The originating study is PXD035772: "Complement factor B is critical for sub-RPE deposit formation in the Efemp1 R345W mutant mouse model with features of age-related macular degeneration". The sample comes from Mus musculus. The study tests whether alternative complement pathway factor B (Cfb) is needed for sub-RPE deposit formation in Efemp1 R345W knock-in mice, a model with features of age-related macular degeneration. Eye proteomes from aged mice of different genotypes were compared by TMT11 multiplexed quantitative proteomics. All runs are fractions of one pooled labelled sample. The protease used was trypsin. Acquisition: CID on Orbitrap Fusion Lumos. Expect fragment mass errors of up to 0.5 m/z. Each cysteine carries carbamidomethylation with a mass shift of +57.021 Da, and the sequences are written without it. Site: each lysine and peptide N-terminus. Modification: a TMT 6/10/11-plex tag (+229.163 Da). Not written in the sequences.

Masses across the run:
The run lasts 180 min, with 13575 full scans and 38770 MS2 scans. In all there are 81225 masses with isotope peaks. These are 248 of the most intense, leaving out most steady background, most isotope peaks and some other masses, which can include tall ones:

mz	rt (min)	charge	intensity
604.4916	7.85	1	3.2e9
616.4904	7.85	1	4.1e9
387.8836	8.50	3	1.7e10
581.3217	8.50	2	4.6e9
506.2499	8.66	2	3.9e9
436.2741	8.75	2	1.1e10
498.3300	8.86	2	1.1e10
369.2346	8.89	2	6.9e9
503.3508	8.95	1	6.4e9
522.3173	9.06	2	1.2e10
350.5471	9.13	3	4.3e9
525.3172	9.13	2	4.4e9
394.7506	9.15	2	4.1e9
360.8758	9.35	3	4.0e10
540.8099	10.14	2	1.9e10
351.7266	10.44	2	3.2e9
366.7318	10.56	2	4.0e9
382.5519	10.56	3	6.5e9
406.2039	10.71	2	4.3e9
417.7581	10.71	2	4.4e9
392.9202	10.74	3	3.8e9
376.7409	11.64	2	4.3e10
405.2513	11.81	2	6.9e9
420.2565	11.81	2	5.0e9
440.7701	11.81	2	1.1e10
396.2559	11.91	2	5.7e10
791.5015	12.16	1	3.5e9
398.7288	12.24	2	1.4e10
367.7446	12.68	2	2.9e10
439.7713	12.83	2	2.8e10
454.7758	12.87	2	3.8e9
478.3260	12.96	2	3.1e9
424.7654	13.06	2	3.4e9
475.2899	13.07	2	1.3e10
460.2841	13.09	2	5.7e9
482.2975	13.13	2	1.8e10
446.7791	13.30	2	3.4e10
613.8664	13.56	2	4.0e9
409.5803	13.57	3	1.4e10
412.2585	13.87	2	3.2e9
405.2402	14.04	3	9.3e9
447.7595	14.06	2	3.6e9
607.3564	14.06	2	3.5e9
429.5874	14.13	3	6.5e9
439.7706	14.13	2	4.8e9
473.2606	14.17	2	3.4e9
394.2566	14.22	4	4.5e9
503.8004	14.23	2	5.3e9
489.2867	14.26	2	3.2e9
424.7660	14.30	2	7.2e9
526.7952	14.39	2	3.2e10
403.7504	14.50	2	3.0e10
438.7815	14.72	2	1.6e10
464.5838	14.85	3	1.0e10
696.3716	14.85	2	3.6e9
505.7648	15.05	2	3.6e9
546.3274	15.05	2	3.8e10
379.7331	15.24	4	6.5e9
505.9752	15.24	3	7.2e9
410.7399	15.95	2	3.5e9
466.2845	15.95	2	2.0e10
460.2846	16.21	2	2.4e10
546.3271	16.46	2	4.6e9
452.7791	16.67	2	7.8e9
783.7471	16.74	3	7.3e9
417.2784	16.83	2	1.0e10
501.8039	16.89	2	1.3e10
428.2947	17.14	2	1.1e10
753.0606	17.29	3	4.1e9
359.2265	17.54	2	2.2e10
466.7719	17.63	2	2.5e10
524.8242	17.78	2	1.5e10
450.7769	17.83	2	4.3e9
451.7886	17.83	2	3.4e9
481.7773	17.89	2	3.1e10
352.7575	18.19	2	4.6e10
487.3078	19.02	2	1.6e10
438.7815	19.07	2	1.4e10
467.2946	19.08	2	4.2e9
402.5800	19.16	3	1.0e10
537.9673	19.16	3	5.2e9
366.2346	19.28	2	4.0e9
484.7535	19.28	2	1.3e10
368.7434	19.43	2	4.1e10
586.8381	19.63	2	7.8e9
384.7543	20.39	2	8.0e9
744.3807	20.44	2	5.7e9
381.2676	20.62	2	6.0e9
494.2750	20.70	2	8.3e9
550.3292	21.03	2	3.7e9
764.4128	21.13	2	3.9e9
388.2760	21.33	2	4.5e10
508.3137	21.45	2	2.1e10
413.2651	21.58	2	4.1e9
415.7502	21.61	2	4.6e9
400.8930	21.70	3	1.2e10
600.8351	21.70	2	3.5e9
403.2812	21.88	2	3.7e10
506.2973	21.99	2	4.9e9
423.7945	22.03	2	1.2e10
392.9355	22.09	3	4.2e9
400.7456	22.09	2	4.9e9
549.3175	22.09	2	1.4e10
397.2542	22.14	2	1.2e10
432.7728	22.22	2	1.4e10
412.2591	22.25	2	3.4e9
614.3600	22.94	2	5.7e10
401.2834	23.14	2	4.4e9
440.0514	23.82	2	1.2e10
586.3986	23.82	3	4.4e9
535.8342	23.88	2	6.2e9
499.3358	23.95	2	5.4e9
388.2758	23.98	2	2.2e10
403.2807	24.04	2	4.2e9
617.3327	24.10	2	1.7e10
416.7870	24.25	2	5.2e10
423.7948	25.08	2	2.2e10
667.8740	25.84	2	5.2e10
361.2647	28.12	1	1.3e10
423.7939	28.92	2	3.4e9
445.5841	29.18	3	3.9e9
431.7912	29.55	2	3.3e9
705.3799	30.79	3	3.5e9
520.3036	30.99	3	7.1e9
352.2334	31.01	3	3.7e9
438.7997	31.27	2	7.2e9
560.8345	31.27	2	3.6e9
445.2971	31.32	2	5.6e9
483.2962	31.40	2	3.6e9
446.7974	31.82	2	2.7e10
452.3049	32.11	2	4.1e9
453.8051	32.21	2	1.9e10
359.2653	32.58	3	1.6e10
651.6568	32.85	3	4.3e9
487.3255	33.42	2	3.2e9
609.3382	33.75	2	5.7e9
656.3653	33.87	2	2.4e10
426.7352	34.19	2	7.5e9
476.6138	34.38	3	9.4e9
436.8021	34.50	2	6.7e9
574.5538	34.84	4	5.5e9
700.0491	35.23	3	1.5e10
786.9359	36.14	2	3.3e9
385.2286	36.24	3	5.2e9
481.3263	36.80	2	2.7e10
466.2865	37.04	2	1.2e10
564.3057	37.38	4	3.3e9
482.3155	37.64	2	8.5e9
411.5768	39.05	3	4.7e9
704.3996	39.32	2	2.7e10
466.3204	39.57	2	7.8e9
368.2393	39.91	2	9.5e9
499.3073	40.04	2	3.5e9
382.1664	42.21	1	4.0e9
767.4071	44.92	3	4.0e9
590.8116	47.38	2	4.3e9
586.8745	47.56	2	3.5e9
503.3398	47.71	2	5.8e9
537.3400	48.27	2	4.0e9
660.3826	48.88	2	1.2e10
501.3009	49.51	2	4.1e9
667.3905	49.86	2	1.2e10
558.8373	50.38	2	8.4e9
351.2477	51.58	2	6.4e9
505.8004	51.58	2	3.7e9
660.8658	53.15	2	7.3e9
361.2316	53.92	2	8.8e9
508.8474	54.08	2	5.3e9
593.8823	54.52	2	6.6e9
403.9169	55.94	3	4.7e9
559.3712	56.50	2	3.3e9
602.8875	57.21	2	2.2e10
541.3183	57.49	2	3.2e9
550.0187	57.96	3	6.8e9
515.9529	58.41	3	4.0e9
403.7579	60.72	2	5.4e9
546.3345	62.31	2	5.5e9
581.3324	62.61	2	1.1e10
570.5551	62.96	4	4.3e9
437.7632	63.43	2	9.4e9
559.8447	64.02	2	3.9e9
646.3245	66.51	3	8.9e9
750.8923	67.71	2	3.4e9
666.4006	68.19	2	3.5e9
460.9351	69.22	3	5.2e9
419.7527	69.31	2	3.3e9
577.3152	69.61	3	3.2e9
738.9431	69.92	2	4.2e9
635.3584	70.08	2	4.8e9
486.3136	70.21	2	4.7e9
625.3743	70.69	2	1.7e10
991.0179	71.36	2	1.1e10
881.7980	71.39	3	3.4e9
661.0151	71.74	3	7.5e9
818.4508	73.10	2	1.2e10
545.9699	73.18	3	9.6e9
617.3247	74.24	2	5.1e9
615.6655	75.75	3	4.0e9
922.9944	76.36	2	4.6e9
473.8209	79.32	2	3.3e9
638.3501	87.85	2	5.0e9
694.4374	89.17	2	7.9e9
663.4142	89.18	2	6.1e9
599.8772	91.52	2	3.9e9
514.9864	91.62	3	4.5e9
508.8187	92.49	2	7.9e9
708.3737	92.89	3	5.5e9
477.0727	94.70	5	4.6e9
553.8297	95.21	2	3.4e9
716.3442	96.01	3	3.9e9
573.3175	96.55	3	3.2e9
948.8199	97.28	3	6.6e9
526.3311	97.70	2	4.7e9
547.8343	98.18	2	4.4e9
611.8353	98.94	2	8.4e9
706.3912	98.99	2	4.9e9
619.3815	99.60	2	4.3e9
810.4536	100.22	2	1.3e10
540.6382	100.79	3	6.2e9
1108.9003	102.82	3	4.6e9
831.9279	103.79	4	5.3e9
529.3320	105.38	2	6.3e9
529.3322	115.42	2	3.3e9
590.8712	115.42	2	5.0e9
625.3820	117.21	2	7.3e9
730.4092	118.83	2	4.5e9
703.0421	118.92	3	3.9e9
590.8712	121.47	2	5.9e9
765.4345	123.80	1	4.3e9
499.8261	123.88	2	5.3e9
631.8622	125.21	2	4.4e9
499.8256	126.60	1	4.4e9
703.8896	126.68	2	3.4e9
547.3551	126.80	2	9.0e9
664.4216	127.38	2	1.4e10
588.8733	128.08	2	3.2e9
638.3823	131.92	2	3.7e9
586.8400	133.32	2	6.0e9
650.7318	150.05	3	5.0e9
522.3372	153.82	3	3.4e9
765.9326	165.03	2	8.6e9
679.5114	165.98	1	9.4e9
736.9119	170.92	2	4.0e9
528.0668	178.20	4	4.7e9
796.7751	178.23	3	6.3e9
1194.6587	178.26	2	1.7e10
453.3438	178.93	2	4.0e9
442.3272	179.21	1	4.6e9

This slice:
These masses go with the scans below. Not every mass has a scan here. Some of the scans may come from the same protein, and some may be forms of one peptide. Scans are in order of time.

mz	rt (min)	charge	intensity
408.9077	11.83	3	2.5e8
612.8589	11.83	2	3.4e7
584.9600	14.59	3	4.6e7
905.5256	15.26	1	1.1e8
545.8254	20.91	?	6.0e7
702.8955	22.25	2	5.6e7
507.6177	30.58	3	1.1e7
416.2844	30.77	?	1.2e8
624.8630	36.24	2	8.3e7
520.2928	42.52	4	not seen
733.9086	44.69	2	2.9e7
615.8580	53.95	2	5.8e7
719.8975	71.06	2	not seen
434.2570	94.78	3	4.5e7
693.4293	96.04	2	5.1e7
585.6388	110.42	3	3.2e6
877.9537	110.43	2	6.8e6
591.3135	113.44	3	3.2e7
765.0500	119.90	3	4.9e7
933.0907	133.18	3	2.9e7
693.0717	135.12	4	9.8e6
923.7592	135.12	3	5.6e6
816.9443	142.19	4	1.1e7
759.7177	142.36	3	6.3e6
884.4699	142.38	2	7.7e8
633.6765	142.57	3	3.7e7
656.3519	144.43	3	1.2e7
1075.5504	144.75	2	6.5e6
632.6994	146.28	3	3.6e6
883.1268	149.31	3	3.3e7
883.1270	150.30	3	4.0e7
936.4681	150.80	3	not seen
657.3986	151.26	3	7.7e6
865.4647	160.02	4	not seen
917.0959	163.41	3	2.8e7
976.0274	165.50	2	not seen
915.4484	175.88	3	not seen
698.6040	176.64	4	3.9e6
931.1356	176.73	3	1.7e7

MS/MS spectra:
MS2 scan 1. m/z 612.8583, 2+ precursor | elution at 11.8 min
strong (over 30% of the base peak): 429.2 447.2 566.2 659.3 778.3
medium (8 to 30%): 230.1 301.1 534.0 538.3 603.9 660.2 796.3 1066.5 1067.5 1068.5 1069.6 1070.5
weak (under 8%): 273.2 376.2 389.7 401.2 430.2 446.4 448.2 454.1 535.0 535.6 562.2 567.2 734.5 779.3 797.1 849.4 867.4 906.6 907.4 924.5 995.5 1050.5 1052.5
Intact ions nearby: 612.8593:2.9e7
Ion assignments:
376.2  y1
447.2  y2
562.2  y3
659.3  y4
796.3  y5
924.5  y6
301.1  b1
429.2  b2
566.2  b3
778.3  b5
849.4  b6
906.6  y6-H2O
907.4  y6-NH3
273.2  a1
401.2  a2
538.3  a3
603.9  prec-H2O++
448.2  y2 M+1
567.2  b3 M+1
660.2  y4 M+1
797.1  y5 M+1
Top candidate: AQHPDAK (firm)
Protein: Xanthine dehydrogenase/oxidase (Xdh, Q00519)

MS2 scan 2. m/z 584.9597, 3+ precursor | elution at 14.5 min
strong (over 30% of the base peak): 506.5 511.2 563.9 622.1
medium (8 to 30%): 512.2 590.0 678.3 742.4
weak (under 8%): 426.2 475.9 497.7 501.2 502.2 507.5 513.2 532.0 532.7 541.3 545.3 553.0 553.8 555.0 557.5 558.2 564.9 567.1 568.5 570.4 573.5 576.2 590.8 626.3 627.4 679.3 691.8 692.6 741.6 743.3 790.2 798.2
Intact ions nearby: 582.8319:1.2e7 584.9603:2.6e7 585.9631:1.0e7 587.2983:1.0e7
Ion assignments:
511.2  y5
506.5  y9++
563.9  y10++
742.4  b4
622.1  b8++
512.2  y5 M+1
743.3  b4 M+1
Top candidate: M[Oxidation]LHDNRDDPAAPR (firm)
Protein: PDZ and LIM domain protein 3 (Pdlim3, A0A1B0GSX6)

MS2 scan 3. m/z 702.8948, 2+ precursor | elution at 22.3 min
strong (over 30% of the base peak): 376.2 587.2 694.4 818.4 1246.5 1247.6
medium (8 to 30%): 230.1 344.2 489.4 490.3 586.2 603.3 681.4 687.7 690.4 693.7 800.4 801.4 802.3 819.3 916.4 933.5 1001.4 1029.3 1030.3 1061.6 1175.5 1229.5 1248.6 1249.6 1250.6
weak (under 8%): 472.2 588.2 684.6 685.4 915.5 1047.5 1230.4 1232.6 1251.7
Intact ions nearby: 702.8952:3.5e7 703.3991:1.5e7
Ion assignments:
376.2  y1
489.4  y2
603.3  y3
690.4  y4
818.4  y5
933.5  y6
1061.6  y7
344.2  b1
472.2  b2
587.2  b3
916.4  b6
1029.3  b7
800.4  y5-H2O
801.4  y5-NH3
915.5  y6-H2O
694.4  prec-H2O++
588.2  b3 M+1
819.3  y5 M+1
Top candidate: NQDQSNLK (firm)
Protein: Phosphopentomutase (Pgm2, Q7TSV4)

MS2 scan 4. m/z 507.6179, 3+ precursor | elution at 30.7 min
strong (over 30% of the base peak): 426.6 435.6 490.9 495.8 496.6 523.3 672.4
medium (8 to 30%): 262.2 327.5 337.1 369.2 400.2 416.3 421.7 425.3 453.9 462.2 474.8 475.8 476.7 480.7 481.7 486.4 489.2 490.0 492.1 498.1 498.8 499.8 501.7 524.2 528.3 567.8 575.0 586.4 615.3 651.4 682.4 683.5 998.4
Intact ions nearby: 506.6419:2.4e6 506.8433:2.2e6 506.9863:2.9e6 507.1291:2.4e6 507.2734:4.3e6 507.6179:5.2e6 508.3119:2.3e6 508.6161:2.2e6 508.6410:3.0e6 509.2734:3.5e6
Ion assignments:
369.2  y3
523.3  y5
262.2  y5++
651.4  y6
425.3  y8++
453.9  y9++
400.2  b2
528.3  b3
615.3  b4
672.4  b5
435.6  b7++
998.4  b8
416.3  y8-H2O++
426.6  b7-H2O++
490.9  b8-H2O++
567.8  b10-H2O++
501.7  prec-H2O+++
524.2  y5 M+1
Top candidate: AVQSGPTQPGPPR (firm)
Protein: PHD finger protein 23 (Phf23, Q8BSN5)

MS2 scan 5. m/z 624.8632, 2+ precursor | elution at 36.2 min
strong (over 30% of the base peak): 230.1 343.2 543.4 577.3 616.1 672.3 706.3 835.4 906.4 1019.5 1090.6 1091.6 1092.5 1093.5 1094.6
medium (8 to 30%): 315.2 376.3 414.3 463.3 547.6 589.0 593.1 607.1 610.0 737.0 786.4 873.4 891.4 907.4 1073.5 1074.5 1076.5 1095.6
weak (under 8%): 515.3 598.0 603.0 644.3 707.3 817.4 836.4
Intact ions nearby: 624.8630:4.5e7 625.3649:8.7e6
Ion assignments:
376.3  y1
463.3  y2
577.3  y3
706.3  y4
835.4  y5
906.4  y6
343.2  b1
414.3  b2
543.4  b3
672.3  b4
786.4  b5
873.4  b6
817.4  y5-H2O
315.2  a1
515.3  a3
644.3  a4
616.1  prec-H2O++
707.3  y4 M+1
836.4  y5 M+1
907.4  y6 M+1
Top candidate: LAEENSK (firm)
Protein: Rab effector MyRIP (Myrip, Q8K3I4)

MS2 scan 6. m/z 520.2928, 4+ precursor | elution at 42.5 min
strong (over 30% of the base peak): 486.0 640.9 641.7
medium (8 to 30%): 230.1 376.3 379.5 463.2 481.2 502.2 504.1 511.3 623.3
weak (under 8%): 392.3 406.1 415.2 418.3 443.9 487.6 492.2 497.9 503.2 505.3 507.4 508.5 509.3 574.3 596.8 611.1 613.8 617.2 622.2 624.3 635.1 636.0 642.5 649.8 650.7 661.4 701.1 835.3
Ion assignments:
376.3  y1
463.2  y2
623.3  y3
835.3  y5
418.3  y5++
596.8  y6++
661.4  y7++
379.5  b4++
443.9  b5++
486.0  b8+++
481.2  b2-H2O
624.3  y3 M+1
Top candidate: RIEEEKPDCSK (good)
Protein: Cysteine-rich motor neuron 1 protein (Crim1, Q9JLL0)

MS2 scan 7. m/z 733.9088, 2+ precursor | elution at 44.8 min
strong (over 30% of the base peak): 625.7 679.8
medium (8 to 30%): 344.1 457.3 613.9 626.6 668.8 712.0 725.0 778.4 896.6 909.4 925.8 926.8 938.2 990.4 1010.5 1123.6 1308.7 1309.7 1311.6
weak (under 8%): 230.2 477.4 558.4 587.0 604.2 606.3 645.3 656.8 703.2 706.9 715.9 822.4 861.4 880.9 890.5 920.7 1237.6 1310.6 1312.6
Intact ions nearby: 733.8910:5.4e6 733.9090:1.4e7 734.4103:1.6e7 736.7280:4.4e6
Ion assignments:
477.4  y2
606.3  y3
822.4  y5
909.4  y6
1010.5  y7
1123.6  y8
344.1  b1
457.3  b2
558.4  b3
645.3  b4
861.4  b6
990.4  b7
725.0  prec-H2O++
Top candidate: NLTSSEETK (firm)
Protein: Homeobox protein cut-like 1 (Cux1, P53564)

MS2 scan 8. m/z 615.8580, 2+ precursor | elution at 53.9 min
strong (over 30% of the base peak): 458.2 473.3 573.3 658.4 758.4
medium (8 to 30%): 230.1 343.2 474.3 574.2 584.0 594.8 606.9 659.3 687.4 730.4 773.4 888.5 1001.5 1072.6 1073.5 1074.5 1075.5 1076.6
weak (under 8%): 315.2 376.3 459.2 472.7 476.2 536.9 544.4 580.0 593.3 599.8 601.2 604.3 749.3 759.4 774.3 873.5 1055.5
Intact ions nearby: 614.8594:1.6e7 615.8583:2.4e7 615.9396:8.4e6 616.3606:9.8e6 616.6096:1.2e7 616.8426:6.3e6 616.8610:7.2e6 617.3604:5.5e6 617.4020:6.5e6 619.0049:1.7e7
Ion assignments:
376.3  y1
473.3  y2
544.4  y3
658.4  y5
773.4  y6
888.5  y7
343.2  b1
458.2  b2
573.3  b3
687.4  b5
758.4  b6
315.2  a1
730.4  a6
606.9  prec-H2O++
459.2  b2 M+1
474.3  y2 M+1
574.2  b3 M+1
659.3  y5 M+1
759.4  b6 M+1
774.3  y6 M+1
Top candidate: LDDGGAPK (firm)
Protein: Succinate dehydrogenase assembly factor 1, mitochondrial (Sdhaf1, Q3U276)

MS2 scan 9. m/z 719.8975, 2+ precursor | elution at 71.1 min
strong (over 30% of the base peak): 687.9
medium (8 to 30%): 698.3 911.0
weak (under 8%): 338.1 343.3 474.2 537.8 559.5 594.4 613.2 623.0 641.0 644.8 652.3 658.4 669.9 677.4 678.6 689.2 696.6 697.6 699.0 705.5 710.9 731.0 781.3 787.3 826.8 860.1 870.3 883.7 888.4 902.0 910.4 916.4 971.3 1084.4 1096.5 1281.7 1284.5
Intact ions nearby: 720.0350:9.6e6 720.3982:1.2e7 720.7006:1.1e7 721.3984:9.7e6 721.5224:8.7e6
Ion assignments:
658.4  b4
916.4  b6
710.9  prec-H2O++
Top candidate: LSVEEEM[Oxidation]K (good)
Protein: BTB/POZ domain-containing protein KCTD8 (Kctd8, Q50H33)

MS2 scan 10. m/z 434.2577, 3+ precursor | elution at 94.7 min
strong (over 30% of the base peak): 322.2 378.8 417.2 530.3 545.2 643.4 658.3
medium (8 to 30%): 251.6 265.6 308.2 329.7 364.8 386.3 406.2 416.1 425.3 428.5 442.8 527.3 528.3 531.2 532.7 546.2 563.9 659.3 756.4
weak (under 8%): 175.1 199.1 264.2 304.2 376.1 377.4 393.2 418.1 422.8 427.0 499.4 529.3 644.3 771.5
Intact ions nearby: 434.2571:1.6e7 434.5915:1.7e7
Ion assignments:
175.1  y1
304.2  y2
417.2  y3
545.2  y4
658.3  y5
329.7  y5++
771.5  y6
386.3  y6++
393.2  b1
530.3  b2
265.6  b2++
643.4  b3
322.2  b3++
756.4  b4
378.8  b4++
442.8  b5++
499.4  b6++
563.9  b7++
527.3  y4-H2O
264.2  y4-H2O++
377.4  y6-H2O++
428.5  prec-H2O+++
418.1  y3 M+1
531.2  b2 M+1
546.2  y4 M+1
644.3  b3 M+1
659.3  y5 M+1
Top candidate: YHLLQLER (firm)
Protein: 5,6-dihydroxyindole-2-carboxylic acid oxidase (Tyrp1, P07147)

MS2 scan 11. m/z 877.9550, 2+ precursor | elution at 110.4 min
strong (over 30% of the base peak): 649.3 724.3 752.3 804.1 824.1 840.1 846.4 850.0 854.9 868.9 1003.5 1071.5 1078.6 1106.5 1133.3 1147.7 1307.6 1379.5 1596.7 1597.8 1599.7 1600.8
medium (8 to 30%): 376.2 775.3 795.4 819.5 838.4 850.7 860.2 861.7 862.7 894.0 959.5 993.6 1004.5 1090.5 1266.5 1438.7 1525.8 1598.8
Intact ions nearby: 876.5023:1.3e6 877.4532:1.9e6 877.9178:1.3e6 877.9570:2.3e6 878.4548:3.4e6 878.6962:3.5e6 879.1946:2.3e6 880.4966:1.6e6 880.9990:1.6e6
Ion assignments:
376.2  y1
649.3  y3
819.5  y5
1003.5  y7
1090.5  y8
1147.7  y9
1307.6  y10
1438.7  y11
752.3  b5
993.6  b8
1106.5  b9
1266.5  b10
1379.5  b11
724.3  a5
868.9  prec-H2O++
1004.5  y7 M+1
Top candidate: SMCGSPSGICLK (firm)
Protein: Integrin alpha-6 (Itga6, Q61739)

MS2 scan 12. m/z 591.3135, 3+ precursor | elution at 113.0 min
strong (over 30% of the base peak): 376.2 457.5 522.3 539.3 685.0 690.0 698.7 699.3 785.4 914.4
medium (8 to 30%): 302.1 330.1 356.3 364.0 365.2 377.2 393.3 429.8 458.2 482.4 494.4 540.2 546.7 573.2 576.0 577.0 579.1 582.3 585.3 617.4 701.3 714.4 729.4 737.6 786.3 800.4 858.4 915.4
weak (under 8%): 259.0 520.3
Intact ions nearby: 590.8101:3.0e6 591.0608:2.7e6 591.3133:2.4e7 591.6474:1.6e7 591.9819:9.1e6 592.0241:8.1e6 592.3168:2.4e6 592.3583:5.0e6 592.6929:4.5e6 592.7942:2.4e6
Ion assignments:
376.2  y1
539.3  y2
729.4  y3
365.2  y3++
858.4  y4
429.8  y4++
494.4  y5++
585.3  b3
714.4  b4
785.4  b5
393.3  b5++
914.4  b6
457.5  b6++
522.3  b7++
617.4  b8++
698.7  b9++
690.0  b9-H2O++
377.2  y1 M+1
540.2  y2 M+1
786.3  b5 M+1
915.4  b6 M+1
Top candidate: NLQEAEEW[Trp->Kynurenin]YK (good)
Protein: Vimentin (Vim, P20152) (or a close relative)

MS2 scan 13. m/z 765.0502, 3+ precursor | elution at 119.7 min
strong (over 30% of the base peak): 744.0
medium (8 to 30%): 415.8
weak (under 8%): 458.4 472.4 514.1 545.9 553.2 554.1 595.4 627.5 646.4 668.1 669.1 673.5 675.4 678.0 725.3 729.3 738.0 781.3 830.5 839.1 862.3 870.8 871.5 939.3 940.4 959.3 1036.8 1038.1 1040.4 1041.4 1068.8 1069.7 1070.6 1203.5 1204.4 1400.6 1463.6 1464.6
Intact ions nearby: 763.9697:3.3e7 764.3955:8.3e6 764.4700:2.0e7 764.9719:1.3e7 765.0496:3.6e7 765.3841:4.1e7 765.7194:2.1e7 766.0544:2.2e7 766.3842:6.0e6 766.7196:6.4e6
Ion assignments:
553.2  y3
939.3  y7
1040.4  y8
1203.5  y9
1463.6  y11
830.5  b4
415.8  b4++
472.4  b5++
545.9  b6++
678.0  b8++
870.8  b12++
554.1  y3 M+1
940.4  y7 M+1
1041.4  y8 M+1
Top candidate: KGADIM[Oxidation]YTGTLDCW[Dioxidation]R (good)
Protein: ADP/ATP translocase 1 (Slc25a4, P48962)

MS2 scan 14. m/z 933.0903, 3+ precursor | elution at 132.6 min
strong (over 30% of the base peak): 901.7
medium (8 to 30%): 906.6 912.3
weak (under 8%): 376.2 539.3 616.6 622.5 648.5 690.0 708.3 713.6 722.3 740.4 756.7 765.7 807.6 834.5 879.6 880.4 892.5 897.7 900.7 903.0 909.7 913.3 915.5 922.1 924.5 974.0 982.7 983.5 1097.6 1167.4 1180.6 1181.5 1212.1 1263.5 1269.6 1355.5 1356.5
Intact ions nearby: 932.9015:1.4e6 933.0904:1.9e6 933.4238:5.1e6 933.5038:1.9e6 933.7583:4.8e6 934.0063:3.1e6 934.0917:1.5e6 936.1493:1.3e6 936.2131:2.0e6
Ion assignments:
376.2  y1
834.5  y5
1355.5  y9
648.5  b9++
1356.5  y9 M+1
Top candidate: FFTSHNGM[Oxidation]QFSTW[Dioxidation]DNDNDK (speculative)
Protein: Fibrinogen gamma chain (Fgg, Q8VCM7), if the peptide is right

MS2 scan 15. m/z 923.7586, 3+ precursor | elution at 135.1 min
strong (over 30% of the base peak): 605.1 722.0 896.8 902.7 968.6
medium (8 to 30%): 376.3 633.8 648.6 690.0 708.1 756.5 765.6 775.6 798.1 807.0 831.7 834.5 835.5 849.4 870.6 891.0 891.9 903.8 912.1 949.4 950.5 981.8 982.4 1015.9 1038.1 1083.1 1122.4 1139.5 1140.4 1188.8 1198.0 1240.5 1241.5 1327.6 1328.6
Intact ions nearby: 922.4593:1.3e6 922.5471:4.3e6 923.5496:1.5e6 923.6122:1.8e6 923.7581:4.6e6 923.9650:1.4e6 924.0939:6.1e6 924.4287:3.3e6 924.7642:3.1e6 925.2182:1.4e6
Ion assignments:
376.3  y1
605.1  y3
834.5  y5
949.4  y6
1139.5  y7
1240.5  y8
1327.6  y9
849.4  b5
648.6  b9++
722.0  b10++
765.6  b11++
968.6  b14++
1083.1  b16++
1198.0  b18++
1122.4  y7-NH3
807.0  b12-H2O++
835.5  y5 M+1
950.5  y6 M+1
1140.4  y7 M+1
1241.5  y8 M+1
1328.6  y9 M+1
Top candidate: FFTSHNGM[Oxidation]QFSTW[Trp->Kynurenin]DNDNDK (good)
Protein: Fibrinogen gamma chain (Fgg, Q8VCM7)

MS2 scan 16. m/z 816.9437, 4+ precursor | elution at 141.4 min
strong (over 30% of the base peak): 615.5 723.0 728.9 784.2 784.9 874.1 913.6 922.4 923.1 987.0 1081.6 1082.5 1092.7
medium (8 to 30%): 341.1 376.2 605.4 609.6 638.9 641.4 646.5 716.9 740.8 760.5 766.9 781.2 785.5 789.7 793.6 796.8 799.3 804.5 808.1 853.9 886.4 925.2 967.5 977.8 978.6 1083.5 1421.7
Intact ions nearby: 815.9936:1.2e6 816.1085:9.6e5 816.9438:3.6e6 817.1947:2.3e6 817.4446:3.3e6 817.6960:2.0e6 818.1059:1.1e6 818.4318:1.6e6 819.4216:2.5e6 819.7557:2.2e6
Ion assignments:
376.2  y1
605.4  y3
874.1  y12++
922.4  y13++
615.5  y13+++
1092.7  y16++
728.9  y16+++
766.9  y17+++
641.4  b4
804.5  b5
967.5  b6
1081.6  b7
1421.7  b10
913.6  y13-H2O++
987.0  b13++ or y14++
1082.5  b7 M+1
Top candidate: AIQVYYNPDQPPKPGM[Oxidation]IDSATQK (good)
Protein: Fibrinogen gamma chain (Fgg, Q8VCM7)

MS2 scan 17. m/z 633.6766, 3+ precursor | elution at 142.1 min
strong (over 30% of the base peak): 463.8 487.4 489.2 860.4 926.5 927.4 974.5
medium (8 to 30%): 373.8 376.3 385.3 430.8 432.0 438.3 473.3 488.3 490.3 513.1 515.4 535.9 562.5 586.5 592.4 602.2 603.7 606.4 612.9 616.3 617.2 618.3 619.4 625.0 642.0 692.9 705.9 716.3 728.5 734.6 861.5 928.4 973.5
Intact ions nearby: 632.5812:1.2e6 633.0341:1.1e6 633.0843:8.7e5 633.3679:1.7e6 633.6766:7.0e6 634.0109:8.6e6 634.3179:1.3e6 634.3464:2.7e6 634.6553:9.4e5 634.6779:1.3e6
Ion assignments:
489.2  y4
617.2  y5
716.3  y6
926.5  y8
463.8  y8++
692.9  y12++
728.5  y13++
515.4  b3
586.5  b4
860.4  b6
973.5  b7
487.4  b7++
535.9  b8++
592.4  b9++
642.0  b10++
705.9  b11++
734.6  b12++
490.3  y4 M+1
861.5  b6 M+1
Top candidate: TIAACNLPIVQGPCR (firm)
Protein: Protein AMBP (Ambp, Q07456)

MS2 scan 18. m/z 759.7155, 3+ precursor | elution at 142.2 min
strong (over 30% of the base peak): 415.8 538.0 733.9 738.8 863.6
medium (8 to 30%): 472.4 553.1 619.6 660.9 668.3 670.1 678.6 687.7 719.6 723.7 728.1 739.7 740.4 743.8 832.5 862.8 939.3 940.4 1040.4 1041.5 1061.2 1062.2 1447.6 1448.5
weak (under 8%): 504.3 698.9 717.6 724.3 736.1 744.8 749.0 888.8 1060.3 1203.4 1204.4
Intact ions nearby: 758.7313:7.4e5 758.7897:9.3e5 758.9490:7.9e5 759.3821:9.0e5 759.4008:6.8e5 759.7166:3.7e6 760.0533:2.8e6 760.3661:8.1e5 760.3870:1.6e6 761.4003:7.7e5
Compared with scan 13, the neutral mass is about 16.00 Da lighter. The peaks in common include scan 13's b4++, b5++, y3, y7, y8 and y9. Moved by the same mass, divided by the ion's charge: that scan's b6++ to 538.0, b8++ to 670.1, b12++ to 862.8, y11 to 1447.6.
Ion assignments:
553.1  y3
668.3  y4
939.3  y7
1040.4  y8
1203.4  y9
1447.6  y11
724.3  y11++
415.8  b4++
472.4  b5++
538.0  b6++
619.6  b7++
670.1  b8++
749.0  b10++
862.8  b12++
660.9  b8-H2O++
740.4  b10-NH3++ or b10-H2O++
1041.5  y8 M+1
1204.4  y9 M+1
1448.5  y11 M+1
Top candidate: KGADIMYTGTLDCW[Dioxidation]R (good)
Protein: ADP/ATP translocase 1 (Slc25a4, P48962)

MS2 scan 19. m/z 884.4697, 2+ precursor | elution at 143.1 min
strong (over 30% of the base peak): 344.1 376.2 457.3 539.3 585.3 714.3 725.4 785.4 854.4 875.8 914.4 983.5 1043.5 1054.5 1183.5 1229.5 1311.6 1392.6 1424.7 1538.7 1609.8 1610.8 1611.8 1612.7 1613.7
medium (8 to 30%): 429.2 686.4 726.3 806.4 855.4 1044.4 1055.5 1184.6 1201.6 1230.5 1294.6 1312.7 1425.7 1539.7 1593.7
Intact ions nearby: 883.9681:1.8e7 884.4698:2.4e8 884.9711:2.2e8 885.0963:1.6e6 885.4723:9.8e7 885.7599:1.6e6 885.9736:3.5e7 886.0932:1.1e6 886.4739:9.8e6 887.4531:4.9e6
Relative to scan 12, the neutral mass is about 3.99 Da lighter. Recurring here: scan 12's b3, b4, b5, b6, y1 and y2. Shifted by that mass: scan 12's y3 to 725.4, y4 to 854.4.
Ion assignments:
376.2  y1
539.3  y2
725.4  y3
854.4  y4
983.5  y5
1054.5  y6
1183.5  y7
1311.6  y8
1424.7  y9
344.1  b1
457.3  b2
585.3  b3
714.3  b4
785.4  b5
914.4  b6
1043.5  b7
1229.5  b8
1392.6  b9
1294.6  y8-NH3
429.2  a2
686.4  a4
1201.6  a8
875.8  prec-H2O++
726.3  y3 M+1
855.4  y4 M+1
1044.4  b7 M+1
1055.5  y6 M+1
1184.6  y7 M+1
1230.5  b8 M+1
1312.7  y8 M+1
1425.7  y9 M+1
Top candidate: NLQEAEEWYK (firm)
Protein: Vimentin (Vim, P20152) (or a close relative)

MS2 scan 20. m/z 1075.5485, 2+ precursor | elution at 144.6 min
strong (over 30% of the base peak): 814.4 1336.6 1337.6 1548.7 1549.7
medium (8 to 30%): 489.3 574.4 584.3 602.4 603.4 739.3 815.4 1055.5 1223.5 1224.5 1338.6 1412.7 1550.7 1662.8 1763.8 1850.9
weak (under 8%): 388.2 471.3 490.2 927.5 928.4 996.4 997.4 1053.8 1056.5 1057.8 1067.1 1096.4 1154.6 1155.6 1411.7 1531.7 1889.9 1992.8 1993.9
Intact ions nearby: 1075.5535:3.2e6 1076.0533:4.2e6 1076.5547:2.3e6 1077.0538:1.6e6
Ion assignments:
739.3  y6
996.4  y8
1223.5  y10
1336.6  y11
1548.7  y13
388.2  b2
489.3  b3
602.4  b4
814.4  b6
927.5  b7
1055.5  b8
1154.6  b9
1411.7  b11
1531.7  y13-NH3
471.3  b3-H2O
584.3  b4-H2O
574.4  a4
490.2  b3 M+1
603.4  b4 M+1
815.4  b6 M+1
1056.5  b8 M+1
Top candidate: ASTLPDIQVQENFSESR (firm)
Protein: Protein AMBP (Ambp, Q07456)

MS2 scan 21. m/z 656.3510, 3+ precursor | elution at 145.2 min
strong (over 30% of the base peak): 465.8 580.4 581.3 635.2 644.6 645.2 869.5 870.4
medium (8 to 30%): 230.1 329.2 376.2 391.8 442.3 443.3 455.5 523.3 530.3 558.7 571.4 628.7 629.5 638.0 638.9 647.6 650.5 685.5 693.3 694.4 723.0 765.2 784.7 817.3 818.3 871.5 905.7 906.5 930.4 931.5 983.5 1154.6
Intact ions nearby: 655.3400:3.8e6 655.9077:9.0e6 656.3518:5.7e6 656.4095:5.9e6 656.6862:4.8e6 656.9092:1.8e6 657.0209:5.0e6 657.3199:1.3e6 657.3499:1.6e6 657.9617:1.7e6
Ion assignments:
376.2  y1
523.3  y2
693.3  y4
455.5  y6++
817.3  b5
930.4  b6
465.8  b6++
530.3  b7++
638.0  b9++
694.4  b10++
723.0  b11++
571.4  b8-H2O++
685.5  b10-H2O++
580.4  y3 or b8++
650.5  prec-H2O+++
818.3  b5 M+1
Top candidate: LTDEELQTDLGM[Oxidation]K (firm)
Protein: NAD(+) hydrolase SARM1 (Sarm1, Q6PDS3)

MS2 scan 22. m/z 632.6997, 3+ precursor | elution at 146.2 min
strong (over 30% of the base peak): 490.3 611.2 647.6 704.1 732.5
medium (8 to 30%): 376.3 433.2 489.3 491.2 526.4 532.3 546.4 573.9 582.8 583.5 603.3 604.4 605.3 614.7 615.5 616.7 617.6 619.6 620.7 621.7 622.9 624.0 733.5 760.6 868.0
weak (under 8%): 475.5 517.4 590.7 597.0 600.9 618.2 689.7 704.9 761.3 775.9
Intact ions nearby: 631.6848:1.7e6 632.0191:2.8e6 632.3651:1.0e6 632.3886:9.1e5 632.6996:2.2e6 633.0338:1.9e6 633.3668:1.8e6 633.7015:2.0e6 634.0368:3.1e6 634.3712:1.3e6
Ion assignments:
376.3  y1
532.3  y2
526.4  y6++
583.5  y7++
704.1  y9++
760.6  y10++
490.3  b2
603.3  b3
761.3  b10++
517.4  y6-H2O++
647.6  y8++ or y3
491.2  b2 M+1
604.4  b3 M+1
Top candidate: M[Oxidation]LLQNYLQN[Deamidated]RK (tentative); alternatively M[Oxidation]LLQ[Deamidated]NYLQNRK (speculative); alternatively M[Oxidation]LLQNYLQ[Deamidated]NRK (speculative)
Protein: Inositol 1,4,5-trisphosphate-gated calcium channel ITPR3 (Itpr3, P70227)

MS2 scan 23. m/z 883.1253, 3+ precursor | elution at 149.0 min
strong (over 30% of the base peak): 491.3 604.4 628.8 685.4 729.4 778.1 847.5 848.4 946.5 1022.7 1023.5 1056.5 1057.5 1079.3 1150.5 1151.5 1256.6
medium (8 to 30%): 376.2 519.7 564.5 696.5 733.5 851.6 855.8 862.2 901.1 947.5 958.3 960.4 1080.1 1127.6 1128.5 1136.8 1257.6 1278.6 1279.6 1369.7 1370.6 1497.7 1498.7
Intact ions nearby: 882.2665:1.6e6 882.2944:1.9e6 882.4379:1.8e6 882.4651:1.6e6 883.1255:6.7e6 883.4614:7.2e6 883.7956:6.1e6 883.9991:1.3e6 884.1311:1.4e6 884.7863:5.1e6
Ion assignments:
376.2  y1
491.3  y2
604.4  y3
733.5  y4
847.5  y5
946.5  y6
1150.5  y8
1278.6  y9
696.5  y10++
960.4  y15++
729.4  b5
1056.5  b8
1127.6  b9
564.5  b9++
1256.6  b10
628.8  b10++
1369.7  b11
685.4  b11++
1497.7  b12
778.1  b13++
851.6  b14++
901.1  b15++
958.3  b16++
1022.7  b17++
1079.3  b18++
1136.8  b19++
848.4  y5 M+1
947.5  y6 M+1
1057.5  b8 M+1
1128.5  b9 M+1
1151.5  y8 M+1
1257.6  b10 M+1
1279.6  y9 M+1
1370.6  b11 M+1
1498.7  b12 M+1
Top candidate: SLGQNPTEAELQGM[Oxidation]VNEIDK (firm)
Protein: Calmodulin-like protein 3 (Calml3, Q9D6P8)

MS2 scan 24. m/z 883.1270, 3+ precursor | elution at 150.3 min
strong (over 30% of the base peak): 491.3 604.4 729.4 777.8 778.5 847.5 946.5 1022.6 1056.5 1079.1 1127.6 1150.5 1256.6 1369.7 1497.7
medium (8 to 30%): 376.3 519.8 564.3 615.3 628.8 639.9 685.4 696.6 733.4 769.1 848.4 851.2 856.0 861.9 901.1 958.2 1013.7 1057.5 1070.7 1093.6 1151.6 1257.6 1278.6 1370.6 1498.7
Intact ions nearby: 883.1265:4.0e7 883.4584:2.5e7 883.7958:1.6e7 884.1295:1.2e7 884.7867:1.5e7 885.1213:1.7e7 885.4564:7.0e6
Same precursor as scan 23. The peaks in common include that scan's y2, y3, y4, y5, y6, y8, y9 and y10++.
Ion assignments:
376.3  y1
491.3  y2
604.4  y3
733.4  y4
847.5  y5
946.5  y6
1093.6  y7
1150.5  y8
1278.6  y9
639.9  y9++
696.6  y10++
615.3  b4
729.4  b5
1056.5  b8
1127.6  b9
564.3  b9++
1256.6  b10
628.8  b10++
1369.7  b11
685.4  b11++
1497.7  b12
777.8  b13++
901.1  b15++
958.2  b16++
1022.6  b17++
1079.1  b18++
769.1  b13-H2O++
1013.7  b17-H2O++
848.4  y5 M+1
1057.5  b8 M+1
1151.6  y8 M+1
1257.6  b10 M+1
1370.6  b11 M+1
1498.7  b12 M+1
Top candidate: SLGQNPTEAELQGM[Oxidation]VNEIDK (firm)
Protein: Calmodulin-like protein 3 (Calml3, Q9D6P8)

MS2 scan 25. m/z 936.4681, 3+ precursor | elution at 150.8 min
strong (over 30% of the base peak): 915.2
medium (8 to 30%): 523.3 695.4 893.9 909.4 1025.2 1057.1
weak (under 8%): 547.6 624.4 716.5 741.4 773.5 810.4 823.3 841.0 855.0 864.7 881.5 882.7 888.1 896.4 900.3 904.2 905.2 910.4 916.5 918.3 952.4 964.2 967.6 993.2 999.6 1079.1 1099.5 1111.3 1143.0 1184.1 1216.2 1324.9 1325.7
Ion assignments:
523.3  y2
695.4  y4
810.4  y5
881.5  y6
952.4  y7
1099.5  y8
1216.2  y19++
773.5  b11++
855.0  b12++
964.2  b14++
999.6  b15++
1057.1  b16++
1143.0  b18++
Top candidate: FPNRLNM[Oxidation]EAINYM[Oxidation]AADGDFK (firm)
Protein: Galectin-1 (Lgals1, P16045)

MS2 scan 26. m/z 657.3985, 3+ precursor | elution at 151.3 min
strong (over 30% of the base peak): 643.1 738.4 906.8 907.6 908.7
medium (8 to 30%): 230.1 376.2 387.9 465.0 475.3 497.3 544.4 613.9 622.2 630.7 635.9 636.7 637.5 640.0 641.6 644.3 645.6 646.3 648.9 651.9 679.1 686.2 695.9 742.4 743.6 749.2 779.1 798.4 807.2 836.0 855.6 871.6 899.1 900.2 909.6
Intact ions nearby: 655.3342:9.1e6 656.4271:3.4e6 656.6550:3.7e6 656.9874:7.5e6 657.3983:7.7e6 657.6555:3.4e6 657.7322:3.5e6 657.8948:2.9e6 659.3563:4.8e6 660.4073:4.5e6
Ion assignments:
376.2  y1
387.9  y5++
679.1  y10++
779.1  y12++
742.4  b5
855.6  b6
798.4  b13++
Top candidate: ALAEQLVLEANGRK (firm)
Protein: 3 beta-hydroxysteroid dehydrogenase type 7 (Hsd3b7, Q9EQC1)

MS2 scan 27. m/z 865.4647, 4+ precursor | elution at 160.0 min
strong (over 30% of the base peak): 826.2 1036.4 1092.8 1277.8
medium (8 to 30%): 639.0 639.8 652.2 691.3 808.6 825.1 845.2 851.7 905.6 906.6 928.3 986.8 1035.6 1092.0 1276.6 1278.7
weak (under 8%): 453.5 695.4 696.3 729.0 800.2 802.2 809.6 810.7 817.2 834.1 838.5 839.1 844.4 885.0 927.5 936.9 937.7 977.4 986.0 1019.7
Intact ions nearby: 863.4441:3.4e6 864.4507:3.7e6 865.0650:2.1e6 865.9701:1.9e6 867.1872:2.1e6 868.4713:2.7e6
Ion assignments:
808.6  y8
905.6  y9
453.5  y9++
1019.7  y10
1276.6  y12
639.0  y12++
800.2  b10++
986.0  b14++
1035.6  b15++
1092.0  b16++
1277.8  b19++
809.6  y8 M+1
906.6  y9 M+1
Top candidate: ETVKPVEVEEGESVVLPCNPP[Oxidation]PSAAPPR (speculative); alternatively ETVKPVEVEEGESVVLPCNPPPSAAP[Oxidation]PR (speculative); alternatively ETVKPVEVEEGESVVLPCNPPP[Oxidation]SAAPPR (speculative); alternatively ETVKPVEVEEGESVVLPCNPPPSAAPP[Oxidation]R (speculative)
Protein: Neural cell adhesion molecule L1 (L1cam, P11627), if the peptide is right

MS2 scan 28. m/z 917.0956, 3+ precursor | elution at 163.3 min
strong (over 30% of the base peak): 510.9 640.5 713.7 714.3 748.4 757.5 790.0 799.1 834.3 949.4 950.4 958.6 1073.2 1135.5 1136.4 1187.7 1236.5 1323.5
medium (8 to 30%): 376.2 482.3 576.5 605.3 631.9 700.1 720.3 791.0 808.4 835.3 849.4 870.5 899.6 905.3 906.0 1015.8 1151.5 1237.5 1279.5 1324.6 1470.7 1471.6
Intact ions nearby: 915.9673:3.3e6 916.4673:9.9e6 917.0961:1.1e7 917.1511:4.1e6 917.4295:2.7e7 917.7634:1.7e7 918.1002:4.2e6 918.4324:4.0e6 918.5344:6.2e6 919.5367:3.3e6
Against scan 15, the neutral mass is about 19.99 Da lighter. The peaks in common include scan 15's b5, y1, y3, y5 and y6. Shifted by that mass, divided by the ion's charge: that scan's b14++ to 958.6, b16++ to 1073.2, b18++ to 1187.7.
Ion assignments:
376.2  y1
605.3  y3
720.3  y4
834.3  y5
949.4  y6
1135.5  y7
1236.5  y8
1323.5  y9
1470.7  y10
849.4  b5
482.3  b6++
510.9  b7++
1151.5  b8
576.5  b8++
1279.5  b9
640.5  b9++
714.3  b10++
757.5  b11++
808.4  b12++
958.6  b14++
1015.8  b15++
1073.2  b16++
1187.7  b18++
748.4  b11-H2O++
835.3  y5 M+1
950.4  y6 M+1
1136.4  y7 M+1
1237.5  y8 M+1
1324.6  y9 M+1
1471.6  y10 M+1
Top candidate: FFTSHNGMQFSTWDNDNDK (firm)
Protein: Fibrinogen gamma chain (Fgg, Q8VCM7)

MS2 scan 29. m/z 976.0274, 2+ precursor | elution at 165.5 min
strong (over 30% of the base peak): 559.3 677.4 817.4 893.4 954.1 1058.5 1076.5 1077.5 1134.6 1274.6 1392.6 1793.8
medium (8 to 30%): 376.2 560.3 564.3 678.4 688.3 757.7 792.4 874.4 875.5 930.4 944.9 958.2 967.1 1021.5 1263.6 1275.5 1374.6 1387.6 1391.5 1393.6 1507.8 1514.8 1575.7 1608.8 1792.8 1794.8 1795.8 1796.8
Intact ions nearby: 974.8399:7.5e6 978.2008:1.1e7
Compared with scan 21, the neutral mass is about 15.99 Da lighter. The peaks in common include that scan's b5, b6 and y1. Moved by the same mass: that scan's y4 to 677.4.
Ion assignments:
376.2  y1
564.3  y3
677.4  y4
792.4  y5
893.4  y6
1021.5  y7
1134.6  y8
1263.6  y9
1392.6  y10
1507.8  y11
1608.8  y12
559.3  b3
688.3  b4
817.4  b5
930.4  b6
1058.5  b7
1274.6  b9
1387.6  b10
1575.7  b12
1374.6  y10-H2O
967.1  prec-H2O++
560.3  b3 M+1
678.4  y4 M+1
1275.5  b9 M+1
1393.6  y10 M+1
Top candidate: LTDEELQTDLGMK (firm)
Protein: NAD(+) hydrolase SARM1 (Sarm1, Q6PDS3)

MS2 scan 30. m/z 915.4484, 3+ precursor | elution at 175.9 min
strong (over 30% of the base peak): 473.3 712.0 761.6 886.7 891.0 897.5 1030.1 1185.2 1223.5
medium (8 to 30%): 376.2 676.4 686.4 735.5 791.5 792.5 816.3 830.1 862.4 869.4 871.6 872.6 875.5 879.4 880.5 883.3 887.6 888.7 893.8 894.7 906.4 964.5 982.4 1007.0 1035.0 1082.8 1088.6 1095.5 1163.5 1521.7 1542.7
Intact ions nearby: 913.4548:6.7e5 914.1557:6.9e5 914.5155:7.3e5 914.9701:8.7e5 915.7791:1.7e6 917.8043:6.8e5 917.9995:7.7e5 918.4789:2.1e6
Ion assignments:
376.2  y1
676.4  y4
862.4  y6
1223.5  y9
982.4  b6
1095.5  b7
712.0  b10++
1035.0  b16++
1185.2  b19++
816.3  y13-H2O++
1030.1  y17-H2O++
964.5  b6-H2O
875.5  b13-H2O++
761.6  y12++ or b11++
1521.7  y12 or b11
Top candidate: QFYDQALQQAVMDDDAN[Deamidated]NAK (tentative); alternatively QFYDQALQQAVMDDDANN[Deamidated]AK (speculative)
Protein: CD81 antigen (Cd81, P35762), if the peptide is right

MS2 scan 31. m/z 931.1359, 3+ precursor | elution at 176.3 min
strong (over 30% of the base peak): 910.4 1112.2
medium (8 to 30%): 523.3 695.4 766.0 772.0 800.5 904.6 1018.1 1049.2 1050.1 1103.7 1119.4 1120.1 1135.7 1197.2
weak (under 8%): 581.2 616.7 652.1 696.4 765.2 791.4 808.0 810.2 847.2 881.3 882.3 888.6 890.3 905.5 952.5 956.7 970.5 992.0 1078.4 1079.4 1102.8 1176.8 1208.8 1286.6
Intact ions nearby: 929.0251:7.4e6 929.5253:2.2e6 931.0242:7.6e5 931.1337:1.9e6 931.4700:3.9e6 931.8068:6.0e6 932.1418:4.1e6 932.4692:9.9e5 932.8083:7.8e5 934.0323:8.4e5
Compared with scan 25, the neutral mass is about 16.00 Da lighter. Shared peaks include scan 25's y2, y4, y6 and y7. Moved by the same mass, divided by the ion's charge: that scan's b16++ to 1049.2.
Ion assignments:
523.3  y2
695.4  y4
881.3  y6
952.5  y7
1049.2  b16++
772.0  y12-H2O++
696.4  y4 M+1
Top candidate: FPNRLNMEAINYM[Oxidation]AADGDFK (firm)
Protein: Galectin-1 (Lgals1, P16045)

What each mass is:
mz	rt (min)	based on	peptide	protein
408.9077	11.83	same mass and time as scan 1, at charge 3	AQHPDAK	Xdh
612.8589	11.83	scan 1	AQHPDAK	Xdh
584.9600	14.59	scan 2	M[Oxidation]LHDNRDDPAAPR	Pdlim3
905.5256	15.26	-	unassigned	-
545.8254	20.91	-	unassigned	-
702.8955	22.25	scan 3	NQDQSNLK	Pgm2
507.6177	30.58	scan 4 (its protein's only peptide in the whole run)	AVQSGPTQPGPPR	Phf23 (rests on one peptide)
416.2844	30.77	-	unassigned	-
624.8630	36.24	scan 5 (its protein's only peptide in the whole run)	LAEENSK	Myrip (rests on one peptide)
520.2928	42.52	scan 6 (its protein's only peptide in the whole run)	RIEEEKPDCSK	Crim1 (rests on one peptide)
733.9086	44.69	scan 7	NLTSSEETK	Cux1
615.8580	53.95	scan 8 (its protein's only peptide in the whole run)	LDDGGAPK	Sdhaf1 (rests on one peptide)
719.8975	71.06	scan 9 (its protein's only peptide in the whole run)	LSVEEEM[Oxidation]K	Kctd8 (rests on one peptide)
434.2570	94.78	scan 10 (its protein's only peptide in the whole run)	YHLLQLER	Tyrp1 (rests on one peptide)
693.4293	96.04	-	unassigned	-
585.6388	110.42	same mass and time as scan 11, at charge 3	SMCGSPSGICLK	Itga6
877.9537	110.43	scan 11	SMCGSPSGICLK	Itga6
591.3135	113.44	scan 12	NLQEAEEW[Trp->Kynurenin]YK	Vim (or a close relative)
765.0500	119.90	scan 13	KGADIM[Oxidation]YTGTLDCW[Dioxidation]R	Slc25a4
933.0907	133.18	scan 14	FFTSHNGM[Oxidation]QFSTW[Dioxidation]DNDNDK (only a guess)	Fgg, if the peptide is right
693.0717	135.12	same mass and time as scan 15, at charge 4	FFTSHNGM[Oxidation]QFSTW[Trp->Kynurenin]DNDNDK	Fgg
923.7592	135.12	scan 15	FFTSHNGM[Oxidation]QFSTW[Trp->Kynurenin]DNDNDK	Fgg
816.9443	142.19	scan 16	AIQVYYNPDQPPKPGM[Oxidation]IDSATQK	Fgg
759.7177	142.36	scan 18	KGADIMYTGTLDCW[Dioxidation]R	Slc25a4
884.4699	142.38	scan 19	NLQEAEEWYK	Vim (or a close relative)
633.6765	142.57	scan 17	TIAACNLPIVQGPCR	Ambp
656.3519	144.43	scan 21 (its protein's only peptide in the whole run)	LTDEELQTDLGM[Oxidation]K	Sarm1 (rests on one peptide)
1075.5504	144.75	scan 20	ASTLPDIQVQENFSESR	Ambp
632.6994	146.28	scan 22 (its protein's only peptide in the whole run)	M[Oxidation]LLQNYLQN[Deamidated]RK (site uncertain)	Itpr3 (rests on one peptide)
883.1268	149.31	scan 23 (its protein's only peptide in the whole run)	SLGQNPTEAELQGM[Oxidation]VNEIDK	Calml3 (rests on one peptide)
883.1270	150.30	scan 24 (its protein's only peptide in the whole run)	SLGQNPTEAELQGM[Oxidation]VNEIDK	Calml3 (rests on one peptide)
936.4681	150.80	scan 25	FPNRLNM[Oxidation]EAINYM[Oxidation]AADGDFK	Lgals1
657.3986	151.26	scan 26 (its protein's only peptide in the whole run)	ALAEQLVLEANGRK	Hsd3b7 (rests on one peptide)
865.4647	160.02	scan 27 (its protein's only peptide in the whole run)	ETVKPVEVEEGESVVLPCNPP[Oxidation]PSAAPPR (only a guess)	L1cam, if the peptide is right (rests on one peptide)
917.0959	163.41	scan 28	FFTSHNGMQFSTWDNDNDK	Fgg
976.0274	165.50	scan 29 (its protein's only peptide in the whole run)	LTDEELQTDLGMK	Sarm1 (rests on one peptide)
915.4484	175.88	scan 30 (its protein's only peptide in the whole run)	QFYDQALQQAVMDDDAN[Deamidated]NAK (uncertain)	Cd81, if the peptide is right (rests on one peptide)
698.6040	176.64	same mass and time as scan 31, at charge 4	FPNRLNMEAINYM[Oxidation]AADGDFK	Lgals1
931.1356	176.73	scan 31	FPNRLNMEAINYM[Oxidation]AADGDFK	Lgals1

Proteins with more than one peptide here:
- Scans 15, 16 and 28: 2 peptides of Fibrinogen gamma chain (Fgg, Q8VCM7). These scans cover residues 88-110 and 328-346 of its 436 residues. Scan 14 may belong here too.
- Scans 17 and 20: 2 peptides of Protein AMBP (Ambp, Q07456). These scans cover residues 22-38 and 282-296 of its 349 residues.